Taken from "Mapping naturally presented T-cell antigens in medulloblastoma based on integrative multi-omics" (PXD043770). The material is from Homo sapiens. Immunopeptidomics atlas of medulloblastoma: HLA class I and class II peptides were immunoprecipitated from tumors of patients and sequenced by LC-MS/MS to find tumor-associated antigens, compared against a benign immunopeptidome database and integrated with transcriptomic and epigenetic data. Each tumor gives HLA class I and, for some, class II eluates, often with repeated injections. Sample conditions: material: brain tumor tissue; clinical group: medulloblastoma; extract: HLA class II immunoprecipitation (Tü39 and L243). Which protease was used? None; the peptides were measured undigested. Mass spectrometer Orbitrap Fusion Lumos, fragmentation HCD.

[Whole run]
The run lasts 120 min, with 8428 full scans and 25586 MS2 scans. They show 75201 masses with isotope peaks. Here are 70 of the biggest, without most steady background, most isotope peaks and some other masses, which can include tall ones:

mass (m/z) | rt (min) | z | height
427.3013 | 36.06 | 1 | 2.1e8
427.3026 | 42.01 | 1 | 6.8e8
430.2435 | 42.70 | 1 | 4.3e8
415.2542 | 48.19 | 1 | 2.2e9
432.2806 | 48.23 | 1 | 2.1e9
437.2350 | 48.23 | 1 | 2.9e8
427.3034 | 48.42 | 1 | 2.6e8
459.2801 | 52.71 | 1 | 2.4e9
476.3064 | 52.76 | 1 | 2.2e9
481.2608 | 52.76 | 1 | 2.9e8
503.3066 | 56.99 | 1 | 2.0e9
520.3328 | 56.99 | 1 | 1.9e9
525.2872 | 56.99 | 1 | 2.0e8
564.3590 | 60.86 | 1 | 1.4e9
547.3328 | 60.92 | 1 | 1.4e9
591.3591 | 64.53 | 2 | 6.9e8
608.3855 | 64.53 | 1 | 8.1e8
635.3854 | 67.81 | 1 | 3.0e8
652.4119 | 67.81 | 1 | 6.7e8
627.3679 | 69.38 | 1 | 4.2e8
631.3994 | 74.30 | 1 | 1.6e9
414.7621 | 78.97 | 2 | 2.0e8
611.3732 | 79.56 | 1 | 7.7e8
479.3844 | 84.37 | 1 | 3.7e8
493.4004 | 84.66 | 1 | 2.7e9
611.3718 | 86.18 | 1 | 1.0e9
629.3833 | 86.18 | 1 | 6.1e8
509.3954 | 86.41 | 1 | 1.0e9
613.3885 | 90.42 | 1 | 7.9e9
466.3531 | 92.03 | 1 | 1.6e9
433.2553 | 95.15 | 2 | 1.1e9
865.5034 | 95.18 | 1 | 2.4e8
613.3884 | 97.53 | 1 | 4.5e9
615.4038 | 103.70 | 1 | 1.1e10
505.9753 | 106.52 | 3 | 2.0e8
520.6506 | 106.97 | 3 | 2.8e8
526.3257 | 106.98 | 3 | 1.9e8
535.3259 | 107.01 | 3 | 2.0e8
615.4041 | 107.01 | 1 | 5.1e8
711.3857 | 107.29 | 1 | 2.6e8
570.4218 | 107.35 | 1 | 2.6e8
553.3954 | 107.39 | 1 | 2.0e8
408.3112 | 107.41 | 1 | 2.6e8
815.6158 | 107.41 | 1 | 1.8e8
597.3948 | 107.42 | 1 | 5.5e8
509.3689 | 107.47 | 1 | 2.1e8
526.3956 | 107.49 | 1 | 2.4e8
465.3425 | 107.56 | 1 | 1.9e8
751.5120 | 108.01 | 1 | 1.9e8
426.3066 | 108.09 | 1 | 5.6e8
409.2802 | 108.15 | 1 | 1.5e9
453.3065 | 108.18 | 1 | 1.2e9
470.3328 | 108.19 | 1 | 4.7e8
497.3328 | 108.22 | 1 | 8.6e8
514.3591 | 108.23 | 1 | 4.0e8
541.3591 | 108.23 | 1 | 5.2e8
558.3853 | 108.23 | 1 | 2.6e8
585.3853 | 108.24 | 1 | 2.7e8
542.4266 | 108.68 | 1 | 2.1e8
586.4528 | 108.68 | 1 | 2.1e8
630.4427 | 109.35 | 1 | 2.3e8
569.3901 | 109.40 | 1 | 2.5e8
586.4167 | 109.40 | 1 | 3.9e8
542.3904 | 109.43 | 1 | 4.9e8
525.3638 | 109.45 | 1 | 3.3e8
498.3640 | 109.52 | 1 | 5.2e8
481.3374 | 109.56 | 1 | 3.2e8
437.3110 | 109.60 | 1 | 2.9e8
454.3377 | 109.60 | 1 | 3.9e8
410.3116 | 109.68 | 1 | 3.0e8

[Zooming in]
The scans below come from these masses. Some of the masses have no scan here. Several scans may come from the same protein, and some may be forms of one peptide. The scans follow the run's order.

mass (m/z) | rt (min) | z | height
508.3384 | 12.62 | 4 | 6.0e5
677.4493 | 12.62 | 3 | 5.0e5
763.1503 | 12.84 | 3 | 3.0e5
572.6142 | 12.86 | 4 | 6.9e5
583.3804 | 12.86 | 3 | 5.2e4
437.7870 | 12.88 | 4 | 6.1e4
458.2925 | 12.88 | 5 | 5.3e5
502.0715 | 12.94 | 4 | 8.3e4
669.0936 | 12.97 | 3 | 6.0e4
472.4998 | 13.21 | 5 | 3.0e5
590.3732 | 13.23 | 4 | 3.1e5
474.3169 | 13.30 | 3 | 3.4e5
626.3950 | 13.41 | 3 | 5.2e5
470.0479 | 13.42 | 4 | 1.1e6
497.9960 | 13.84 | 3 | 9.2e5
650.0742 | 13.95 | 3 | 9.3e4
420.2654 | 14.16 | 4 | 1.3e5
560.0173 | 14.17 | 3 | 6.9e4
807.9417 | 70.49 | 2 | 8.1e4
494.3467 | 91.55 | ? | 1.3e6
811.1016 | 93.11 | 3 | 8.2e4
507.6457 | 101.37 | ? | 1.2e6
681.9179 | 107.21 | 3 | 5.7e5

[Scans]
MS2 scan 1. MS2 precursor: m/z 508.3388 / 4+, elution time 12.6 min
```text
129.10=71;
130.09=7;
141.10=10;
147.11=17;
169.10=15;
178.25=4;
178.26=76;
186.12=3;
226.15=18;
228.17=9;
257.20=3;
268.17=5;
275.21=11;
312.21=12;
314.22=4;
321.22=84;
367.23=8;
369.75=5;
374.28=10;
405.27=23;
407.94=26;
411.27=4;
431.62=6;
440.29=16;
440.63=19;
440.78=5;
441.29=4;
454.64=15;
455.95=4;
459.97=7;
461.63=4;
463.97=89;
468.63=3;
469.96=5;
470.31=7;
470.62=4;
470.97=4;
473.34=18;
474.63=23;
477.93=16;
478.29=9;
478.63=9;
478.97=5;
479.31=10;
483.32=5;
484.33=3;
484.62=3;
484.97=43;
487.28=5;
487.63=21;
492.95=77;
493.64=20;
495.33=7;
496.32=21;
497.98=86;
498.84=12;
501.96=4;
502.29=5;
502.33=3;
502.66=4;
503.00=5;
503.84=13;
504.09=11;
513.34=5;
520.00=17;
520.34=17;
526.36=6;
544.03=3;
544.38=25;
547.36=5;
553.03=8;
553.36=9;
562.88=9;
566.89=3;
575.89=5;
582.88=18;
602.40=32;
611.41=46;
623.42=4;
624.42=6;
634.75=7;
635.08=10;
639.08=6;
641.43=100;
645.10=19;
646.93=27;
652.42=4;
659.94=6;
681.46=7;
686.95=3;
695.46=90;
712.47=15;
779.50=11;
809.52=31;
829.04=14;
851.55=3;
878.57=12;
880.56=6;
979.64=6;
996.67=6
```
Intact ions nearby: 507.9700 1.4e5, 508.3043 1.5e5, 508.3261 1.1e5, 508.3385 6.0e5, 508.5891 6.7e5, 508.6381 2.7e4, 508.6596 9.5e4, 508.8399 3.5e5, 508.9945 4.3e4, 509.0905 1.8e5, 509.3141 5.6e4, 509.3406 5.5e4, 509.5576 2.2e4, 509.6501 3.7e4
Suggested sequence: PKGKKAKGKKVAPAPAVVKK (0.99)
Protein: Large ribosomal subunit protein eL8 (RPL7A, P62424)
Peak annotations: 147.11 -> y1+, 275.21 -> y2+, 374.28 -> y3+, 473.34 -> y4+, 544.38 -> y5+, 641.43 -> y6+, 321.22 -> y6++, 712.47 -> y7+, 809.52 -> y8+, 405.27 -> y8++, 880.56 -> y9+, 440.78 -> y9++, 979.64 -> y10+, 646.93 -> y13++, 431.62 -> y13+++, 602.40 -> y18+++, 645.10 -> y19+++, 226.15 -> b2+, 411.27 -> b4+, 369.75 -> b7++, 526.36 -> b10++, 575.89 -> b11++, 611.41 -> b12++, 407.94 -> b12+++, 659.94 -> b13++, 440.29 -> b13+++, 695.46 -> b14++, 463.97 -> b14+++, 496.32 -> b15+++, 779.50 -> b16++, 520.00 -> b16+++, 829.04 -> b17++, 553.03 -> b17+++, 878.57 -> b18++, 129.10 -> y1-H2O+, 130.09 -> y1-NH3+, 257.20 -> y2-H2O+, 566.89 -> b11-H2O++, 686.95 -> b14-NH3++, 503.84 -> prec-H2O++++, 504.09 -> prec-NH3++++, 141.10 -> int(AP-CO), 169.10 -> int(AP), 186.12 -> int(KG), 228.17 -> int(KV), 268.17 -> int(VAP), 314.22 -> int(KGK), 367.23 -> int(PAVV), 495.33 -> int(PAVVK), 440.63 -> b13+++ isotope, 520.34 -> b16+++ isotope, 553.36 -> b17+++ isotope

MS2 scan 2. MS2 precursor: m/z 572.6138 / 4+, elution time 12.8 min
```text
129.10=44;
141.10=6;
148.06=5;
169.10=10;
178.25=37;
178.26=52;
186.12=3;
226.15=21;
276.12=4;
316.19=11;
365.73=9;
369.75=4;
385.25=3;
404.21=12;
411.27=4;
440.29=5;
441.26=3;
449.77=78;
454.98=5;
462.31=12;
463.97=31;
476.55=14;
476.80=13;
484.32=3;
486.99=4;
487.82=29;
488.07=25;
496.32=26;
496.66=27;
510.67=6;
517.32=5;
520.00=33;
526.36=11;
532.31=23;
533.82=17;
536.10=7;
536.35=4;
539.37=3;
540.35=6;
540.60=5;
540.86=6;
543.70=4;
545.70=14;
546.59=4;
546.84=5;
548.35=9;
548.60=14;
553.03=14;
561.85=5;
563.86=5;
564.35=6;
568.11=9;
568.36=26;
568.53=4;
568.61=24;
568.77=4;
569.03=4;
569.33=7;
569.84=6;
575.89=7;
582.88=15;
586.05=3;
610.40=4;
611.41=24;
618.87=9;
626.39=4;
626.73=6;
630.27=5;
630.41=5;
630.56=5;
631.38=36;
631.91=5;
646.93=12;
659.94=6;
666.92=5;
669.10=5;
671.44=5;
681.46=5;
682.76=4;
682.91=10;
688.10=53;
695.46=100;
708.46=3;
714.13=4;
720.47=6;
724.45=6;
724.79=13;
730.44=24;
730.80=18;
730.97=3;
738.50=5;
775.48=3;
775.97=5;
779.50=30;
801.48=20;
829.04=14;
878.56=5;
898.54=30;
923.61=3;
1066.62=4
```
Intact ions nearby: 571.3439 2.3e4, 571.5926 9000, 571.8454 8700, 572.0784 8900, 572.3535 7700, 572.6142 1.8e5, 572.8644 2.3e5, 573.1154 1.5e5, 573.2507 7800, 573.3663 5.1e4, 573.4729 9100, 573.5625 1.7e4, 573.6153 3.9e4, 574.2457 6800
Compared with scan 1, this peptide measures about 257.10 Da heavier. The peaks in common include scan 1's b14++, b14+++, b15+++, b16++, b16+++, b17++, b17+++ and b18++. Shifted by that mass: scan 1's y1+ to 404.21 (y3+ here), y2+ to 532.31 (y4+ here), y3+ to 631.38 (y5+ here), y4+ to 730.44 (y6+ here), y5+ to 801.48 (y7+ here).
Suggested sequence: PKGKKAKGKKVAPAPAVVKKQE (0.99)
Protein: Large ribosomal subunit protein eL8 (RPL7A, P62424)
Peak annotations: 148.06 -> y1+, 276.12 -> y2+, 404.21 -> y3+, 532.31 -> y4+, 631.38 -> y5+, 316.19 -> y5++, 730.44 -> y6+, 365.73 -> y6++, 801.48 -> y7+, 898.54 -> y8+, 449.77 -> y8++, 1066.62 -> y10+, 533.82 -> y10++, 618.87 -> y12++, 682.91 -> y13++, 775.48 -> y15++, 517.32 -> y15+++, 626.39 -> y18+++, 669.10 -> y19+++, 688.10 -> y20+++, 730.80 -> y21+++, 548.35 -> y21++++, 226.15 -> b2+, 411.27 -> b4+, 539.37 -> b5+, 610.40 -> b6+, 738.50 -> b7+, 369.75 -> b7++, 923.61 -> b9+, 462.31 -> b9++, 526.36 -> b10++, 575.89 -> b11++, 611.41 -> b12++, 659.94 -> b13++, 440.29 -> b13+++, 695.46 -> b14++, 463.97 -> b14+++, 496.32 -> b15+++, 779.50 -> b16++, 520.00 -> b16+++, 829.04 -> b17++, 553.03 -> b17+++, 878.56 -> b18++, 586.05 -> b18+++, 671.44 -> b20+++, 714.13 -> b21+++, 441.26 -> y8-NH3++, 568.11 -> prec-H2O++++, 568.36 -> prec-NH3++++, 141.10 -> int(AP-CO), 169.10 -> int(AP), 186.12 -> int(KG), 385.25 -> int(KKQ), 484.32 -> int(VKKQ), 496.66 -> b15+++ isotope, 548.60 -> y21++++ isotope, 568.61 -> prec-NH3++++ isotope, 626.73 -> y18+++ isotope, 775.97 -> y15++ isotope

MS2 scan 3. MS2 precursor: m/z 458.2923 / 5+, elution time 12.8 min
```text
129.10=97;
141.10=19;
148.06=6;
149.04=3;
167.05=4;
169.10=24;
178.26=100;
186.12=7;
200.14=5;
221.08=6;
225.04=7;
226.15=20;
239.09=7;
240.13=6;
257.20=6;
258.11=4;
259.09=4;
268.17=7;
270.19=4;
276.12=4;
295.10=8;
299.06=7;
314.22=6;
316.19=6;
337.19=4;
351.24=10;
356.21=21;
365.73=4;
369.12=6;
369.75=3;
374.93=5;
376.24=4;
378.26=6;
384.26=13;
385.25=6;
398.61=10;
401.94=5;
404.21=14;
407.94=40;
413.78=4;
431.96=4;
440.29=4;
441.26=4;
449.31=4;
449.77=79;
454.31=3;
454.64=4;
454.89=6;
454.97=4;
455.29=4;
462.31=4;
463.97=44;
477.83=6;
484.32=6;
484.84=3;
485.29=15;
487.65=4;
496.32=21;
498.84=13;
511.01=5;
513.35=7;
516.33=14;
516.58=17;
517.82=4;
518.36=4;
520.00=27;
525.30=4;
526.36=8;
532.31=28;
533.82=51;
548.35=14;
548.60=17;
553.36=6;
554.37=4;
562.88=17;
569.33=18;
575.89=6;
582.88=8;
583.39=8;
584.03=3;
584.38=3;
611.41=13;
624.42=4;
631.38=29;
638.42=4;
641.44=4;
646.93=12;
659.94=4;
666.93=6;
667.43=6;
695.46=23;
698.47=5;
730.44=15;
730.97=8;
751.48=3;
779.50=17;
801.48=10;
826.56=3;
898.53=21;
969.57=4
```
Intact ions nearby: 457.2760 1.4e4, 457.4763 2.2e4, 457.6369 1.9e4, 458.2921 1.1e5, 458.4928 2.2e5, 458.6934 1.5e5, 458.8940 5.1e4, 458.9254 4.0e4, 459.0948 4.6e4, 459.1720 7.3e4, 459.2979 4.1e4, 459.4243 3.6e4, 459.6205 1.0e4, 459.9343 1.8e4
The same neutral mass as scan 2, at another charge and at about the same time. Recurring here: scan 2's y5+, y5++, y6+, y6++, y7+, y8+, y8++ and y10++.
Suggested sequence: PKGKKAKGKKVAPAPAVVKKQE (0.99)
Protein: Large ribosomal subunit protein eL8 (RPL7A, P62424)
Peak annotations: 148.06 -> y1+, 276.12 -> y2+, 404.21 -> y3+, 532.31 -> y4+, 631.38 -> y5+, 316.19 -> y5++, 730.44 -> y6+, 365.73 -> y6++, 801.48 -> y7+, 898.53 -> y8+, 449.77 -> y8++, 969.57 -> y9+, 485.29 -> y9++, 533.82 -> y10++, 356.21 -> y10+++, 569.33 -> y11++, 226.15 -> b2+, 270.19 -> b5++, 369.75 -> b7++, 462.31 -> b9++, 526.36 -> b10++, 351.24 -> b10+++, 575.89 -> b11++, 384.26 -> b11+++, 611.41 -> b12++, 407.94 -> b12+++, 659.94 -> b13++, 440.29 -> b13+++, 695.46 -> b14++, 463.97 -> b14+++, 496.32 -> b15+++, 779.50 -> b16++, 520.00 -> b16+++, 258.11 -> y2-H2O+, 259.09 -> y2-NH3+, 441.26 -> y8-NH3++, 525.30 -> y10-NH3++, 454.89 -> prec-NH3^5, 141.10 -> int(AP-CO), 169.10 -> int(AP), 186.12 -> int(KG), 200.14 -> int(KA), 240.13 -> int(APA), 257.20 -> int(KK), 268.17 -> int(VAP), 314.22 -> int(KGK), 337.19 -> int(APAP), 385.25 -> int(KKQ), 484.32 -> int(VKKQ)

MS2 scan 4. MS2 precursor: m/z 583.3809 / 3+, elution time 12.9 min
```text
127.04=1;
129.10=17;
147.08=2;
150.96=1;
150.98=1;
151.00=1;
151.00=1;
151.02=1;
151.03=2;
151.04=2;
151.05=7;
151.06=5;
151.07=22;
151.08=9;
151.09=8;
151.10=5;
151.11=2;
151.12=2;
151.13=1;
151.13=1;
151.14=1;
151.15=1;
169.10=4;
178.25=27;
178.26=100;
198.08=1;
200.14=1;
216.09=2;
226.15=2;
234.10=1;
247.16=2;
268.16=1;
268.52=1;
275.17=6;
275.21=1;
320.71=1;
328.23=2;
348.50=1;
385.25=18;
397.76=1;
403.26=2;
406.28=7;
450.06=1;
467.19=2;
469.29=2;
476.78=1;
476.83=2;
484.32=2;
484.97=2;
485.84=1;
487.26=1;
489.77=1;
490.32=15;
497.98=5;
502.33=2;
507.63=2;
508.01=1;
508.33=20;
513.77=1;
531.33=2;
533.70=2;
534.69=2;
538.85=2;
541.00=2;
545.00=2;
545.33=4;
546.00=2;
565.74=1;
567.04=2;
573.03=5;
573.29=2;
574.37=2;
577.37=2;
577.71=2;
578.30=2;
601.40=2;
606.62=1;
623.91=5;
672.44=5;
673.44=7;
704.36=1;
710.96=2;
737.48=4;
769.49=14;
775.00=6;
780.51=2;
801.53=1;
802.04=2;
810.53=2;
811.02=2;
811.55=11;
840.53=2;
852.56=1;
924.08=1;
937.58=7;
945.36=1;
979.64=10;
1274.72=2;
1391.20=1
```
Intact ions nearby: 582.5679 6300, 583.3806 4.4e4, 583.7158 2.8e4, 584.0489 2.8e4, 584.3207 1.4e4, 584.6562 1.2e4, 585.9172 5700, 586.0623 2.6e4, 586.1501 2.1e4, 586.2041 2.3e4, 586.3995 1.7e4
Suggested sequence: KAKGKKVAPAPAVVKKQ (0.99)
Protein: Large ribosomal subunit protein eL8 (RPL7A, P62424)
Peak annotations: 147.08 -> y1+, 275.17 -> y2+, 403.26 -> y3+, 502.33 -> y4+, 601.40 -> y5+, 672.44 -> y6+, 769.49 -> y7+, 840.53 -> y8+, 937.58 -> y9+, 469.29 -> y9++, 710.96 -> y14++, 775.00 -> y15++, 810.53 -> y16++, 200.14 -> b2+, 328.23 -> b3+, 385.25 -> b4+, 811.55 -> b8+, 406.28 -> b8++, 979.64 -> b10+, 490.32 -> b10++, 538.85 -> b11++, 574.37 -> b12++, 623.91 -> b13++, 673.44 -> b14++, 737.48 -> b15++, 801.53 -> b16++, 484.32 -> y4-H2O+, 397.76 -> b8-NH3++, 577.37 -> prec-H2O+++, 577.71 -> prec-NH3+++, 268.16 -> int(VAP), 802.04 -> b16++ isotope, 811.02 -> y16++ isotope

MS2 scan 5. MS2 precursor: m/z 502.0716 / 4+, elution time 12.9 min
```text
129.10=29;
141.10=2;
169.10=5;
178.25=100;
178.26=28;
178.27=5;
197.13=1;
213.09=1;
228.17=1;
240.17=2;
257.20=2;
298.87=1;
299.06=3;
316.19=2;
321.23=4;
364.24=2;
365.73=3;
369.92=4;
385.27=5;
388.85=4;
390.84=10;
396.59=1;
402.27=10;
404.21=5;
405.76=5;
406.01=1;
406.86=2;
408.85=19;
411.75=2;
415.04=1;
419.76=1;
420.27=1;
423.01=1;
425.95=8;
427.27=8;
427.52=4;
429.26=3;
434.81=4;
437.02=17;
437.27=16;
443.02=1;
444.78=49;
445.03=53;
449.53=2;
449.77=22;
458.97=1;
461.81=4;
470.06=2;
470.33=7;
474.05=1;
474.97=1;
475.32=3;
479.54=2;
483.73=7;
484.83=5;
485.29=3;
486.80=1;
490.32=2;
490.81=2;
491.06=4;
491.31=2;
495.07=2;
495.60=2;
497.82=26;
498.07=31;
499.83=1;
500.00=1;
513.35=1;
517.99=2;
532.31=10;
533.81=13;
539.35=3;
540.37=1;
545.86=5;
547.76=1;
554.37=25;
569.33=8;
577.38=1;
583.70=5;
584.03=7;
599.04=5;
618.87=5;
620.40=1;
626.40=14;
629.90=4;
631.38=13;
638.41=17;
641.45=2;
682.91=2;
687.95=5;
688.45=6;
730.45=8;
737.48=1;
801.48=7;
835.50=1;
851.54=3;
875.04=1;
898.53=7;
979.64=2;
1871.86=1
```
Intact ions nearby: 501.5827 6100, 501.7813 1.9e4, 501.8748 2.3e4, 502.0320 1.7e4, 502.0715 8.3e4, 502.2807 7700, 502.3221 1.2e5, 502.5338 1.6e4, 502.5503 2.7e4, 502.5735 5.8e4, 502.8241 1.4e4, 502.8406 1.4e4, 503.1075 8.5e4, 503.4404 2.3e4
Against scan 3, the neutral mass is about 282.17 Da lighter. Shared peaks include that scan's y6+, y6++, y7+, y8+, y8++, y9++, y10++ and y11++. Moved by the same mass, divided by the ion's charge: that scan's b5++ to 129.10 (b2++ here), b9++ to 321.23 (b6++ here), b10++ to 385.27 (b7++ here), b11++ to 434.81 (b8++ here), b12++ to 470.33 (b9++ here).
Suggested sequence: KKAKGKKVAPAPAVVKKQE (0.99)
Protein: Large ribosomal subunit protein eL8 (RPL7A, P62424)
Peak annotations: 404.21 -> y3+, 532.31 -> y4+, 631.38 -> y5+, 316.19 -> y5++, 730.45 -> y6+, 365.73 -> y6++, 801.48 -> y7+, 898.53 -> y8+, 449.77 -> y8++, 485.29 -> y9++, 533.81 -> y10++, 569.33 -> y11++, 618.87 -> y12++, 682.91 -> y13++, 875.04 -> y17++, 583.70 -> y17+++, 626.40 -> y18+++, 257.20 -> b2+, 129.10 -> b2++, 513.35 -> b5+, 641.45 -> b6+, 321.23 -> b6++, 385.27 -> b7++, 434.81 -> b8++, 470.33 -> b9++, 554.37 -> b11++, 369.92 -> b11+++, 402.27 -> b12+++, 638.41 -> b13++, 425.95 -> b13+++, 687.95 -> b14++, 458.97 -> b14+++, 737.48 -> b15++, 240.17 -> b2-NH3+, 461.81 -> b9-NH3++, 545.86 -> b11-NH3++, 629.90 -> b13-NH3++, 497.82 -> prec-NH3++++, 498.07 -> prec-NH3++++ isotope, 584.03 -> y17+++ isotope, 688.45 -> b14++ isotope

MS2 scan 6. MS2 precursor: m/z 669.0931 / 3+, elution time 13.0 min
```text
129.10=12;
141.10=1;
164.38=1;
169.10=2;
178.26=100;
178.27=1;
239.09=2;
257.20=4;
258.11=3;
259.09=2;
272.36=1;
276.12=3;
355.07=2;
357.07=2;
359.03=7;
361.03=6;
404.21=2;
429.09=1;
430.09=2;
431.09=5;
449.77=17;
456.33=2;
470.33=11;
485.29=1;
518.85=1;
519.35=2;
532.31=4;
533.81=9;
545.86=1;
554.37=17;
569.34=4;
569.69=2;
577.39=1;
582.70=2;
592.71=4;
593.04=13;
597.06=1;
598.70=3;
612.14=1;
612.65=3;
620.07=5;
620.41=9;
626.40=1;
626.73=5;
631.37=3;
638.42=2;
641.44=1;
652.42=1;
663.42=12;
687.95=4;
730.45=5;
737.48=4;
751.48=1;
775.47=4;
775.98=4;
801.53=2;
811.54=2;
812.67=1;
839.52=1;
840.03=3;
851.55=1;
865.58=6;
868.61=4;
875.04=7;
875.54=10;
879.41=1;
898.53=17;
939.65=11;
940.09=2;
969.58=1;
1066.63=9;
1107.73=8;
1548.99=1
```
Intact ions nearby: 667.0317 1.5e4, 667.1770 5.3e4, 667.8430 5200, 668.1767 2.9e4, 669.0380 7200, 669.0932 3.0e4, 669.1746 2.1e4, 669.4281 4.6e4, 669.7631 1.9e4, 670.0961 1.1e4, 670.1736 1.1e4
The same neutral mass as scan 5, in a different charge state and at about the same time. The peaks in common include scan 5's y6+, y8+, y8++, y9++, y10++, y11++, y17++ and y18+++.
Suggested sequence: KKAKGKKVAPAPAVVKKQE (0.99)
Protein: Large ribosomal subunit protein eL8 (RPL7A, P62424)
Peak annotations: 276.12 -> y2+, 404.21 -> y3+, 532.31 -> y4+, 631.37 -> y5+, 730.45 -> y6+, 898.53 -> y8+, 449.77 -> y8++, 969.58 -> y9+, 485.29 -> y9++, 1066.63 -> y10+, 533.81 -> y10++, 569.34 -> y11++, 775.47 -> y15++, 839.52 -> y16++, 875.04 -> y17++, 626.40 -> y18+++, 257.20 -> b2+, 129.10 -> b2++, 456.33 -> b4+, 641.44 -> b6+, 868.61 -> b8+, 939.65 -> b9+, 470.33 -> b9++, 518.85 -> b10++, 1107.73 -> b11+, 554.37 -> b11++, 638.42 -> b13++, 687.95 -> b14++, 737.48 -> b15++, 801.53 -> b16++, 865.58 -> b17++, 258.11 -> y2-H2O+, 259.09 -> y2-NH3+, 545.86 -> b11-NH3++, 663.42 -> prec-NH3+++, 141.10 -> int(AP-CO), 169.10 -> int(AP), 775.98 -> y15++ isotope, 840.03 -> y16++ isotope, 875.54 -> y17++ isotope

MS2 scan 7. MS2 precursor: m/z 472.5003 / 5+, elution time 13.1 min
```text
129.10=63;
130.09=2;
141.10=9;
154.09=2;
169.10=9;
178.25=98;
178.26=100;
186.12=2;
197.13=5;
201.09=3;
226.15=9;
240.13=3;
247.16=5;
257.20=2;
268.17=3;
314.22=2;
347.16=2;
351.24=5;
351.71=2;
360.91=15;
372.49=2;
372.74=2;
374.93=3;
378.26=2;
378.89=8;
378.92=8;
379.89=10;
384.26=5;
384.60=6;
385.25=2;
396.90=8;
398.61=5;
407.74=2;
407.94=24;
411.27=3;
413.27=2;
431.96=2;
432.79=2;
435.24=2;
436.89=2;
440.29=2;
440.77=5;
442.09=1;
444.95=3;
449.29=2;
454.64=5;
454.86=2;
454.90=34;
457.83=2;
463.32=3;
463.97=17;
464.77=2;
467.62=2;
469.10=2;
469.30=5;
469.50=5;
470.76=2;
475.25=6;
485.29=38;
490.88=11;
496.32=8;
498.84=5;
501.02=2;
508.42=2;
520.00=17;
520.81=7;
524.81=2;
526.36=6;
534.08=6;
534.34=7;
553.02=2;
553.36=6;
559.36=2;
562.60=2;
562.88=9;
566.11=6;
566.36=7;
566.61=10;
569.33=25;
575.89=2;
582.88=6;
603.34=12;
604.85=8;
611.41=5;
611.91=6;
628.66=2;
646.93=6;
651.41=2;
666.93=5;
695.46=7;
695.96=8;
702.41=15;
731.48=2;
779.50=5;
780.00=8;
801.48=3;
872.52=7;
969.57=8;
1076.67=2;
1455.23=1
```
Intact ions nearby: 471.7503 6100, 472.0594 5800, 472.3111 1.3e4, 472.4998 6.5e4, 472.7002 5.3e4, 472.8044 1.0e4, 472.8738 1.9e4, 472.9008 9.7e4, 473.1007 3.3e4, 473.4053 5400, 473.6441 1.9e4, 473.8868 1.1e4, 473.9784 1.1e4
Compared with scan 2, the neutral mass is about 71.04 Da heavier. Shared peaks include that scan's b12++, b13+++, b14++, b14+++, b15+++, b16++, b16+++ and b17+++. Moved by the same mass, divided by the ion's charge: that scan's y2+ to 347.16 (y3+ here), y3+ to 475.25 (y4+ here), y4+ to 603.34 (y5+ here), y5+ to 702.41 (y6+ here), y5++ to 351.71 (y6++ here).
Suggested sequence: PKGKKAKGKKVAPAPAVVKKQEA (0.99)
Protein: Large ribosomal subunit protein eL8 (RPL7A, P62424)
Peak annotations: 347.16 -> y3+, 475.25 -> y4+, 603.34 -> y5+, 702.41 -> y6+, 351.71 -> y6++, 801.48 -> y7+, 872.52 -> y8+, 969.57 -> y9+, 485.29 -> y9++, 520.81 -> y10++, 569.33 -> y11++, 379.89 -> y11+++, 604.85 -> y12++, 226.15 -> b2+, 411.27 -> b4+, 526.36 -> b10++, 351.24 -> b10+++, 384.26 -> b11+++, 611.41 -> b12++, 407.94 -> b12+++, 440.29 -> b13+++, 695.46 -> b14++, 463.97 -> b14+++, 496.32 -> b15+++, 779.50 -> b16++, 520.00 -> b16+++, 553.02 -> b17+++, 201.09 -> y2-H2O+, 469.10 -> prec-NH3^5, 240.13 -> int(APA), 268.17 -> int(VAP), 314.22 -> int(KGK), 385.25 -> int(KKQ), 384.60 -> b11+++ isotope, 469.30 -> prec-NH3^5 isotope, 469.50 -> prec-NH3^5 2nd isotope, 611.91 -> b12++ isotope, 695.96 -> b14++ isotope, 780.00 -> b16++ isotope

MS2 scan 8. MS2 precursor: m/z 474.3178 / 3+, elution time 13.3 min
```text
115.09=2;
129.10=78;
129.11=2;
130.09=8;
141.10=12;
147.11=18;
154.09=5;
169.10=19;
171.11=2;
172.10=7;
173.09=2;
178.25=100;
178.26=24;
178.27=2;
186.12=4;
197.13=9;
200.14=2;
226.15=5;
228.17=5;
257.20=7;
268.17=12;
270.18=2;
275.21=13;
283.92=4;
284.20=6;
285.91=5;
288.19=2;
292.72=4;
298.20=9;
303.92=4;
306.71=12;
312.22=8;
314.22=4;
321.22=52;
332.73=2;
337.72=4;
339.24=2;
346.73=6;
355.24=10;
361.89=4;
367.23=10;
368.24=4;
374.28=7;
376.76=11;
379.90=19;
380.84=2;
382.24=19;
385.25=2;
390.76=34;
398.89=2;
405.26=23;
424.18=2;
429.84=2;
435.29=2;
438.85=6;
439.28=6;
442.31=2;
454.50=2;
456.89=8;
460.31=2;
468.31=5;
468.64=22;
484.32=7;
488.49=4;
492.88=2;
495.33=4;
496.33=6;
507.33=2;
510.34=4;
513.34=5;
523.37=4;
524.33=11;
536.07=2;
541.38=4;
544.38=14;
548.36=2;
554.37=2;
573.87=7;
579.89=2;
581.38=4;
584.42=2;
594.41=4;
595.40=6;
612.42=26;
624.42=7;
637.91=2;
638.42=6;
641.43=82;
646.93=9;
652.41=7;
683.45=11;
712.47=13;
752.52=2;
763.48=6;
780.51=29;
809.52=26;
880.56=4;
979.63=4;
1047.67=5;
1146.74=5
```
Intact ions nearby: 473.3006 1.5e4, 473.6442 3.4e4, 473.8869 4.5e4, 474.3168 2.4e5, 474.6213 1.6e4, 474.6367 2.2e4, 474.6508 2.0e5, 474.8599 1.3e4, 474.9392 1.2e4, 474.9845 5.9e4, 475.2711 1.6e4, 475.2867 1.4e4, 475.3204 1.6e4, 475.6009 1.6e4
Relative to scan 1, this peptide measures about 609.39 Da lighter. The peaks in common include that scan's y6+, y6++, y7+, y8+, y8++, y9+, y10+ and y13++. Shifted by that mass, divided by the ion's charge: scan 1's b12++ to 306.71 (b6++ here), b13++ to 355.24 (b7++ here), b14++ to 390.76 (b8++ here), b17++ to 524.33 (b11++ here), b18++ to 573.87 (b12++ here).
Suggested sequence: KGKKVAPAPAVVKK (0.99)
Protein: Large ribosomal subunit protein eL8 (RPL7A, P62424)
Peak annotations: 147.11 -> y1+, 275.21 -> y2+, 374.28 -> y3+, 544.38 -> y5+, 641.43 -> y6+, 321.22 -> y6++, 712.47 -> y7+, 809.52 -> y8+, 405.26 -> y8++, 880.56 -> y9+, 979.63 -> y10+, 554.37 -> y11++, 646.93 -> y13++, 186.12 -> b2+, 314.22 -> b3+, 442.31 -> b4+, 541.38 -> b5+, 612.42 -> b6+, 306.71 -> b6++, 355.24 -> b7++, 780.51 -> b8+, 390.76 -> b8++, 439.28 -> b9++, 1047.67 -> b11+, 524.33 -> b11++, 1146.74 -> b12+, 573.87 -> b12++, 637.91 -> b13++, 129.10 -> y1-H2O+, 130.09 -> y1-NH3+, 257.20 -> y2-H2O+, 169.10 -> b2-NH3+, 523.37 -> b5-H2O+, 594.41 -> b6-H2O+, 595.40 -> b6-NH3+, 298.20 -> b6-NH3++, 346.73 -> b7-NH3++, 763.48 -> b8-NH3+, 382.24 -> b8-NH3++, 584.42 -> a6+, 752.52 -> a8+, 468.31 -> prec-H2O+++, 468.64 -> prec-NH3+++, 171.11 -> int(VA), 228.17 -> int(KV), 268.17 -> int(VAP), 270.18 -> int(AVV), 367.23 -> int(PAVV), 495.33 -> int(PAVVK)

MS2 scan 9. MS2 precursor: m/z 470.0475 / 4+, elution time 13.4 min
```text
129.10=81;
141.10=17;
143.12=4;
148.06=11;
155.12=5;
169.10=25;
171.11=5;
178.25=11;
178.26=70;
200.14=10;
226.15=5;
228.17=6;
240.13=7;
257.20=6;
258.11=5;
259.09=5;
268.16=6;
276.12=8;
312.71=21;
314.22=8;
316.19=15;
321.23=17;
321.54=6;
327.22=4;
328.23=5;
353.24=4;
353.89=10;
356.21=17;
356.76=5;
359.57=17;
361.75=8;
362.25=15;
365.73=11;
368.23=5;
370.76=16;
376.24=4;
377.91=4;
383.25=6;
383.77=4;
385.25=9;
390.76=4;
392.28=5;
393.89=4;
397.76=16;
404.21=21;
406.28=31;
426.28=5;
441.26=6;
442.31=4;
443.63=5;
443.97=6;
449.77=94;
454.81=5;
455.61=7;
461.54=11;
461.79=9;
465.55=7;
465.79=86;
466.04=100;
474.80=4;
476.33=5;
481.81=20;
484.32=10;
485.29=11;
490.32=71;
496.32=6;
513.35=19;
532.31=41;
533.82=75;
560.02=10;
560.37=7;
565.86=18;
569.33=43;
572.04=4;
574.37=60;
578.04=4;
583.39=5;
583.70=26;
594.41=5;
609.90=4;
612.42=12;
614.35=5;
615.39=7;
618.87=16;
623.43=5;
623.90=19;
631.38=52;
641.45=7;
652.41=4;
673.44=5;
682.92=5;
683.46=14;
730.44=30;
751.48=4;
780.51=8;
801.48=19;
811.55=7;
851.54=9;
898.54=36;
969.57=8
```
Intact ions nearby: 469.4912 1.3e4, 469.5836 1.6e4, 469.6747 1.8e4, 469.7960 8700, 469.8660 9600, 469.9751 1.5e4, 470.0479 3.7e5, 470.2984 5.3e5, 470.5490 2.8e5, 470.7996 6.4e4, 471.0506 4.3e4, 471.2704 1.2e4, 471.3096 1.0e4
Against scan 5, the neutral mass is about 128.10 Da lighter. Shared peaks include that scan's y8+, y8++, y9++, y10++, y11++, y12++, y13++ and y17+++. Moved by the same mass, divided by the ion's charge: that scan's b5+ to 385.25 (b4+ here), b6+ to 513.35 (b5+ here), b7++ to 321.23 (b6++ here), b8++ to 370.76 (b7++ here), b9++ to 406.28 (b8++ here).
Suggested sequence: KAKGKKVAPAPAVVKKQE (0.99)
Protein: Large ribosomal subunit protein eL8 (RPL7A, P62424)
Peak annotations: 148.06 -> y1+, 276.12 -> y2+, 404.21 -> y3+, 532.31 -> y4+, 631.38 -> y5+, 316.19 -> y5++, 730.44 -> y6+, 365.73 -> y6++, 801.48 -> y7+, 898.54 -> y8+, 449.77 -> y8++, 969.57 -> y9+, 485.29 -> y9++, 533.82 -> y10++, 356.21 -> y10+++, 569.33 -> y11++, 618.87 -> y12++, 682.92 -> y13++, 455.61 -> y13+++, 560.02 -> y16+++, 583.70 -> y17+++, 200.14 -> b2+, 328.23 -> b3+, 385.25 -> b4+, 513.35 -> b5+, 641.45 -> b6+, 321.23 -> b6++, 370.76 -> b7++, 811.55 -> b8+, 406.28 -> b8++, 454.81 -> b9++, 490.32 -> b10++, 327.22 -> b10+++, 359.57 -> b11+++, 574.37 -> b12++, 383.25 -> b12+++, 623.90 -> b13++, 673.44 -> b14++, 258.11 -> y2-H2O+, 259.09 -> y2-NH3+, 614.35 -> y5-NH3+, 441.26 -> y8-NH3++, 368.23 -> b4-NH3+, 496.32 -> b5-NH3+, 623.43 -> b6-H2O+, 312.71 -> b6-NH3++, 361.75 -> b7-H2O++, 362.25 -> b7-NH3++, 397.76 -> b8-NH3++, 481.81 -> b10-NH3++, 565.86 -> b12-NH3++, 615.39 -> b13-NH3++, 465.55 -> prec-H2O++++, 465.79 -> prec-NH3++++, 141.10 -> int(AP-CO), 143.12 -> int(VA-CO), 169.10 -> int(AP), 171.11 -> int(VA), 228.17 -> int(KV), 240.13 -> int(APA), 257.20 -> int(KK), 268.16 -> int(VAP), 314.22 -> int(KGK), 442.31 -> int(KGKK), 484.32 -> int(VKKQ), 466.04 -> prec-NH3++++ isotope

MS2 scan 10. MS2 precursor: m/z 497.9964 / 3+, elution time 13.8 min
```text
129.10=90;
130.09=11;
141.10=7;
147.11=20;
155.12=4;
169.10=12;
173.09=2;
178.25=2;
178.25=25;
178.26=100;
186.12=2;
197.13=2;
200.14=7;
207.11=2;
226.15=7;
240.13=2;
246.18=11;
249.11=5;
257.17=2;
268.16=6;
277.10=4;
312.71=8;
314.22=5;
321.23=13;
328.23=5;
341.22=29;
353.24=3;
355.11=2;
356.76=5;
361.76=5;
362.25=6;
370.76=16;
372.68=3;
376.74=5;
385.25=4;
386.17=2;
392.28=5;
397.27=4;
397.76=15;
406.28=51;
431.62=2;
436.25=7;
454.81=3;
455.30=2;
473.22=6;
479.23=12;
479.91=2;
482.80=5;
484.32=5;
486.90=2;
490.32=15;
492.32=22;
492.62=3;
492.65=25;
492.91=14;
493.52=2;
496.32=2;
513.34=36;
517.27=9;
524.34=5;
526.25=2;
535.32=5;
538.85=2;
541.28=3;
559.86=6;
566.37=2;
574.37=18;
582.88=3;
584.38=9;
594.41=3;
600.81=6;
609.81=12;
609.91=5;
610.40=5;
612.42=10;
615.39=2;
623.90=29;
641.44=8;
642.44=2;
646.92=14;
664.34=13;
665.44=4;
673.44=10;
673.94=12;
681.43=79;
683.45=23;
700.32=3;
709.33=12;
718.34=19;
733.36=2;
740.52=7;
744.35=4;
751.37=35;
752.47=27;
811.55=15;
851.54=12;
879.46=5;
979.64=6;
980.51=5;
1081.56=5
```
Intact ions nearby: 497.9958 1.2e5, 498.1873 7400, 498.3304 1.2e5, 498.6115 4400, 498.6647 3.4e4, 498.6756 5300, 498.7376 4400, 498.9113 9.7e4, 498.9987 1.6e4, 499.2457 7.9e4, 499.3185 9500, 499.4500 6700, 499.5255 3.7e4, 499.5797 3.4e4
Against scan 4, the neutral mass is about 256.15 Da lighter. Shared peaks include scan 4's b8+, b8++, b10+, b10++, b11++, b12++, b13++ and b14++. Shifted by that mass: scan 4's y3+ to 147.11 (y1+ here), y4+ to 246.18 (y2+ here), y7+ to 513.34 (y5+ here), y8+ to 584.38 (y6+ here), y9+ to 681.43 (y7+ here).
Suggested sequence: KAKGKKVAPAPAVVK (0.99)
Protein: Large ribosomal subunit protein eL8 (RPL7A, P62424)
Peak annotations: 147.11 -> y1+, 246.18 -> y2+, 513.34 -> y5+, 257.17 -> y5++, 584.38 -> y6+, 681.43 -> y7+, 341.22 -> y7++, 752.47 -> y8+, 376.74 -> y8++, 851.54 -> y9+, 582.88 -> y12++, 646.92 -> y13++, 431.62 -> y13+++, 455.30 -> y14+++, 200.14 -> b2+, 328.23 -> b3+, 385.25 -> b4+, 641.44 -> b6+, 321.23 -> b6++, 740.52 -> b7+, 370.76 -> b7++, 811.55 -> b8+, 406.28 -> b8++, 454.81 -> b9++, 979.64 -> b10+, 490.32 -> b10++, 538.85 -> b11++, 574.37 -> b12++, 623.90 -> b13++, 673.44 -> b14++, 129.10 -> y1-H2O+, 130.09 -> y1-NH3+, 496.32 -> b5-NH3+, 312.71 -> b6-NH3++, 361.76 -> b7-H2O++, 362.25 -> b7-NH3++, 397.27 -> b8-H2O++, 397.76 -> b8-NH3++, 615.39 -> b13-NH3++, 492.32 -> prec-NH3+++, 141.10 -> int(AP-CO), 169.10 -> int(AP), 186.12 -> int(KG), 240.13 -> int(APA), 268.16 -> int(VAP), 314.22 -> int(KGK), 436.25 -> int(PAPAV), 535.32 -> int(PAPAVV), 492.65 -> prec-NH3+++ isotope, 673.94 -> b14++ isotope

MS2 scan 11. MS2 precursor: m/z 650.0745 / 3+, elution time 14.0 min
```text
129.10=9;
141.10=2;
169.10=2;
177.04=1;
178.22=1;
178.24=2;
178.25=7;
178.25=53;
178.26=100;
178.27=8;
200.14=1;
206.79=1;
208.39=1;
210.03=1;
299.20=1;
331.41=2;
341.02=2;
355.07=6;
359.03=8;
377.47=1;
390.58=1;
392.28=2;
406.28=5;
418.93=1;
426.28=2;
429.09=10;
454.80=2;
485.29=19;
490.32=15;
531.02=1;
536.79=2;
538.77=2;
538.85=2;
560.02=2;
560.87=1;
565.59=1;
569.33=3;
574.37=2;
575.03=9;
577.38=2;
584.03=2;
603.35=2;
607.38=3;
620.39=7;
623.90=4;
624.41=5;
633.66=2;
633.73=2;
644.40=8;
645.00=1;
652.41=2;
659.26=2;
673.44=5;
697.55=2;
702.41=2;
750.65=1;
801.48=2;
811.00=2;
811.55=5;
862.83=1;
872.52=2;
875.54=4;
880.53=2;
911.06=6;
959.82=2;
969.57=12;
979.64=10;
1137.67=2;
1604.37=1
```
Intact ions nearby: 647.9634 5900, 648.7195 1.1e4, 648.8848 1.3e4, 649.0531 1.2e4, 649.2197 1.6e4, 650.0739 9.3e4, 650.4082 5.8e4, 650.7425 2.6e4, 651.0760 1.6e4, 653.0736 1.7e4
Relative to scan 9, this peptide measures about 71.04 Da heavier. Shared peaks include scan 9's b2+, b8+, b8++, b9++, b10++, b12++, b13++ and b14++. Shifted by that mass: that scan's y4+ to 603.35 (y5+ here), y5+ to 702.41 (y6+ here), y6+ to 801.48 (y7+ here), y7+ to 872.52 (y8+ here), y8+ to 969.57 (y9+ here).
Suggested sequence: KAKGKKVAPAPAVVKKQEA (0.99)
Protein: Large ribosomal subunit protein eL8 (RPL7A, P62424)
Peak annotations: 603.35 -> y5+, 702.41 -> y6+, 801.48 -> y7+, 872.52 -> y8+, 969.57 -> y9+, 485.29 -> y9++, 1137.67 -> y11+, 569.33 -> y11++, 811.00 -> y16++, 607.38 -> y18+++, 200.14 -> b2+, 811.55 -> b8+, 406.28 -> b8++, 454.80 -> b9++, 979.64 -> b10+, 490.32 -> b10++, 538.85 -> b11++, 574.37 -> b12++, 623.90 -> b13++, 673.44 -> b14++, 644.40 -> prec-NH3+++, 299.20 -> int(KVA), 624.41 -> b13++ isotope

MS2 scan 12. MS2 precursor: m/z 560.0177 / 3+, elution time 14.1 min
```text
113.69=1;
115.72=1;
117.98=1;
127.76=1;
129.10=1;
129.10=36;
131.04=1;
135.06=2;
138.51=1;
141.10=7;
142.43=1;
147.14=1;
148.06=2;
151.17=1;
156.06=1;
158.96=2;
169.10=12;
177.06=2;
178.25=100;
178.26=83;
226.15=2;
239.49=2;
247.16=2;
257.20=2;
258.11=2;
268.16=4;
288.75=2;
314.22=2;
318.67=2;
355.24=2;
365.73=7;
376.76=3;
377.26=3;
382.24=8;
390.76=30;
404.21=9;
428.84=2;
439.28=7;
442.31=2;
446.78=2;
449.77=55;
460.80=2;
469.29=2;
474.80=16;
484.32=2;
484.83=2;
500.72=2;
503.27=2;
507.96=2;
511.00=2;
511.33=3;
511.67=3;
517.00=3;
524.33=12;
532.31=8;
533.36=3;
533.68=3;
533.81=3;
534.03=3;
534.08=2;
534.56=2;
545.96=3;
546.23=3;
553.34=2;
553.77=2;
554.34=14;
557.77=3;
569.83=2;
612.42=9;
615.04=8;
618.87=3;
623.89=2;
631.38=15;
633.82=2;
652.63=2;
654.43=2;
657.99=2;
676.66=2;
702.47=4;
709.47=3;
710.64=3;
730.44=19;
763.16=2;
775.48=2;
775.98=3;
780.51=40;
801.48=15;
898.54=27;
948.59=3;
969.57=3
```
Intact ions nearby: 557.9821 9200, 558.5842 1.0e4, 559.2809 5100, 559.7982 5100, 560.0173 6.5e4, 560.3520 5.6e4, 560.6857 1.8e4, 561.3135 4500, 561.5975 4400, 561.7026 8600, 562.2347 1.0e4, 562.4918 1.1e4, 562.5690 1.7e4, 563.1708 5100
Against scan 9, this peptide measures about 199.13 Da lighter. Shared peaks include scan 9's y6+, y6++, y7+, y8+, y8++, y9+, y10++ and y12++. Moved by the same mass, divided by the ion's charge: scan 9's b5+ to 314.22 (b3+ here), b6+ to 442.31 (b4+ here), b8+ to 612.42 (b6+ here), b9++ to 355.24 (b7++ here), b10++ to 390.76 (b8++ here).
Suggested sequence: KGKKVAPAPAVVKKQE (0.99)
Protein: Large ribosomal subunit protein eL8 (RPL7A, P62424)
Peak annotations: 148.06 -> y1+, 404.21 -> y3+, 532.31 -> y4+, 631.38 -> y5+, 730.44 -> y6+, 365.73 -> y6++, 801.48 -> y7+, 898.54 -> y8+, 449.77 -> y8++, 969.57 -> y9+, 533.81 -> y10++, 618.87 -> y12++, 775.48 -> y15++, 314.22 -> b3+, 442.31 -> b4+, 612.42 -> b6+, 709.47 -> b7+, 355.24 -> b7++, 780.51 -> b8+, 390.76 -> b8++, 439.28 -> b9++, 948.59 -> b10+, 474.80 -> b10++, 524.33 -> b11++, 258.11 -> y2-H2O+, 169.10 -> b2-NH3+, 382.24 -> b8-NH3++, 554.34 -> prec-NH3+++, 257.20 -> int(KK), 268.16 -> int(VAP), 484.32 -> int(VKKQ), 775.98 -> y15++ isotope

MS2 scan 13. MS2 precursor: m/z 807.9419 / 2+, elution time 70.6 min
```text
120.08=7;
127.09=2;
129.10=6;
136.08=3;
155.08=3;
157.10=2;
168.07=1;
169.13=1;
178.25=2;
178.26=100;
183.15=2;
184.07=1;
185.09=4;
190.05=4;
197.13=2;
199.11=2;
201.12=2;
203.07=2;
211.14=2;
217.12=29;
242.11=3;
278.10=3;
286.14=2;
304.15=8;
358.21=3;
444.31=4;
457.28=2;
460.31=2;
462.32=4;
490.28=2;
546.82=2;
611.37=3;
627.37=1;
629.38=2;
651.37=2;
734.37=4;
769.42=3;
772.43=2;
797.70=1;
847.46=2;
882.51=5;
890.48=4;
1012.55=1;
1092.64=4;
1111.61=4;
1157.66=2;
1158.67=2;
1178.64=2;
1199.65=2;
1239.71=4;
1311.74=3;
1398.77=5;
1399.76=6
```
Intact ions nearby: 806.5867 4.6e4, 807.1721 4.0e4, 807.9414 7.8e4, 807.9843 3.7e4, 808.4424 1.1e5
Suggested sequence: GPSPVFDIKAVSISPT (0.90)
Protein: Receptor-type tyrosine-protein phosphatase eta (PTPRJ, Q12913)
Peak annotations: 217.12 -> y2+, 304.15 -> y3+, 155.08 -> b2+, 242.11 -> b3+, 1012.55 -> b10+, 1111.61 -> b11+, 1311.74 -> b13+, 1398.77 -> b14+, 199.11 -> y2-H2O+, 286.14 -> y3-H2O+, 127.09 -> a2+, 120.08 -> immonium F, 1399.76 -> b14+ isotope
Probably co-isolated: INDKVAQLPLFVSDG [z=2] - 278.10 -> y3+, 734.37 -> y7+, 769.42 -> b7+, 882.51 -> b8+, 1092.64 -> b10+, 1239.71 -> b11+

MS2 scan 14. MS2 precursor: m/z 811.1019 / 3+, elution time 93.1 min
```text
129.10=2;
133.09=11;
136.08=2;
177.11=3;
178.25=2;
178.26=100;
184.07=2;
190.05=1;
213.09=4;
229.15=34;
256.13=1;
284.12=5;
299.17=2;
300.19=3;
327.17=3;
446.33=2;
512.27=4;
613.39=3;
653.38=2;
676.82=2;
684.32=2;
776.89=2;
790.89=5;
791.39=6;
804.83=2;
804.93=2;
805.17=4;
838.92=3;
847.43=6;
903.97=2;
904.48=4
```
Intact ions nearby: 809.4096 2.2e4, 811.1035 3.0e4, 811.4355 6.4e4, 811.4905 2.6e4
Suggested sequence: TPGAPTEKDWAQVQALLLPDAPL (0.90)
Protein: Immunity-related GTPase family Q protein (IRGQ, Q8WZA9)
Peak annotations: 229.15 -> y2+, 300.19 -> y3+, 512.27 -> y5+, 256.13 -> b3+, 327.17 -> b4+, 790.89 -> b15++, 847.43 -> b16++, 903.97 -> b17++, 838.92 -> b16-NH3++, 299.17 -> a4+, 284.12 -> int(PDA), 791.39 -> b15++ isotope, 904.48 -> b17++ isotope

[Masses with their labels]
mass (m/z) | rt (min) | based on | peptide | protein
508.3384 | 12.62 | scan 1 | PKGKKAKGKKVAPAPAVVKK | RPL7A
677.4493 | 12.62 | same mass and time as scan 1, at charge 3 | PKGKKAKGKKVAPAPAVVKK | RPL7A
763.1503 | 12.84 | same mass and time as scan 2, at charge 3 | PKGKKAKGKKVAPAPAVVKKQE | RPL7A
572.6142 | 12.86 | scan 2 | PKGKKAKGKKVAPAPAVVKKQE | RPL7A
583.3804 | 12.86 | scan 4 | KAKGKKVAPAPAVVKKQ | RPL7A
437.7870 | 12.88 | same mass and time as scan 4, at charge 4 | KAKGKKVAPAPAVVKKQ | RPL7A
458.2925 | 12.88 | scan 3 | PKGKKAKGKKVAPAPAVVKKQE | RPL7A
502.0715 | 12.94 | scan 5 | KKAKGKKVAPAPAVVKKQE | RPL7A
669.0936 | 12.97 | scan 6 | KKAKGKKVAPAPAVVKKQE | RPL7A
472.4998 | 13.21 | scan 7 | PKGKKAKGKKVAPAPAVVKKQEA | RPL7A
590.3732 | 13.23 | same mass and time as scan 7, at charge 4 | PKGKKAKGKKVAPAPAVVKKQEA | RPL7A
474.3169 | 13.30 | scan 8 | KGKKVAPAPAVVKK | RPL7A
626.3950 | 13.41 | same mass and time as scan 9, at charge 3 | KAKGKKVAPAPAVVKKQE | RPL7A
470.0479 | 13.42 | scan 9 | KAKGKKVAPAPAVVKKQE | RPL7A
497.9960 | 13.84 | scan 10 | KAKGKKVAPAPAVVK | RPL7A
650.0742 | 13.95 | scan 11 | KAKGKKVAPAPAVVKKQEA | RPL7A
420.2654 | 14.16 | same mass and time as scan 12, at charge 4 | KGKKVAPAPAVVKKQE | RPL7A
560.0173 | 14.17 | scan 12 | KGKKVAPAPAVVKKQE | RPL7A
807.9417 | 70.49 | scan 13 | GPSPVFDIKAVSISPT | PTPRJ
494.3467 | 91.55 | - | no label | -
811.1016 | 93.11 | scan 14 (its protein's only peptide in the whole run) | TPGAPTEKDWAQVQALLLPDAPL | IRGQ (rests on one peptide)
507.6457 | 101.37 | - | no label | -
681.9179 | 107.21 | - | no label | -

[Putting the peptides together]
- Scans 1, 2, 3, 4, 5, 6, 7, 8, 9, 10, 11 and 12: 10 peptides of Large ribosomal subunit protein eL8 (RPL7A, P62424). These scans cover residues 2-24 of its 266 residues.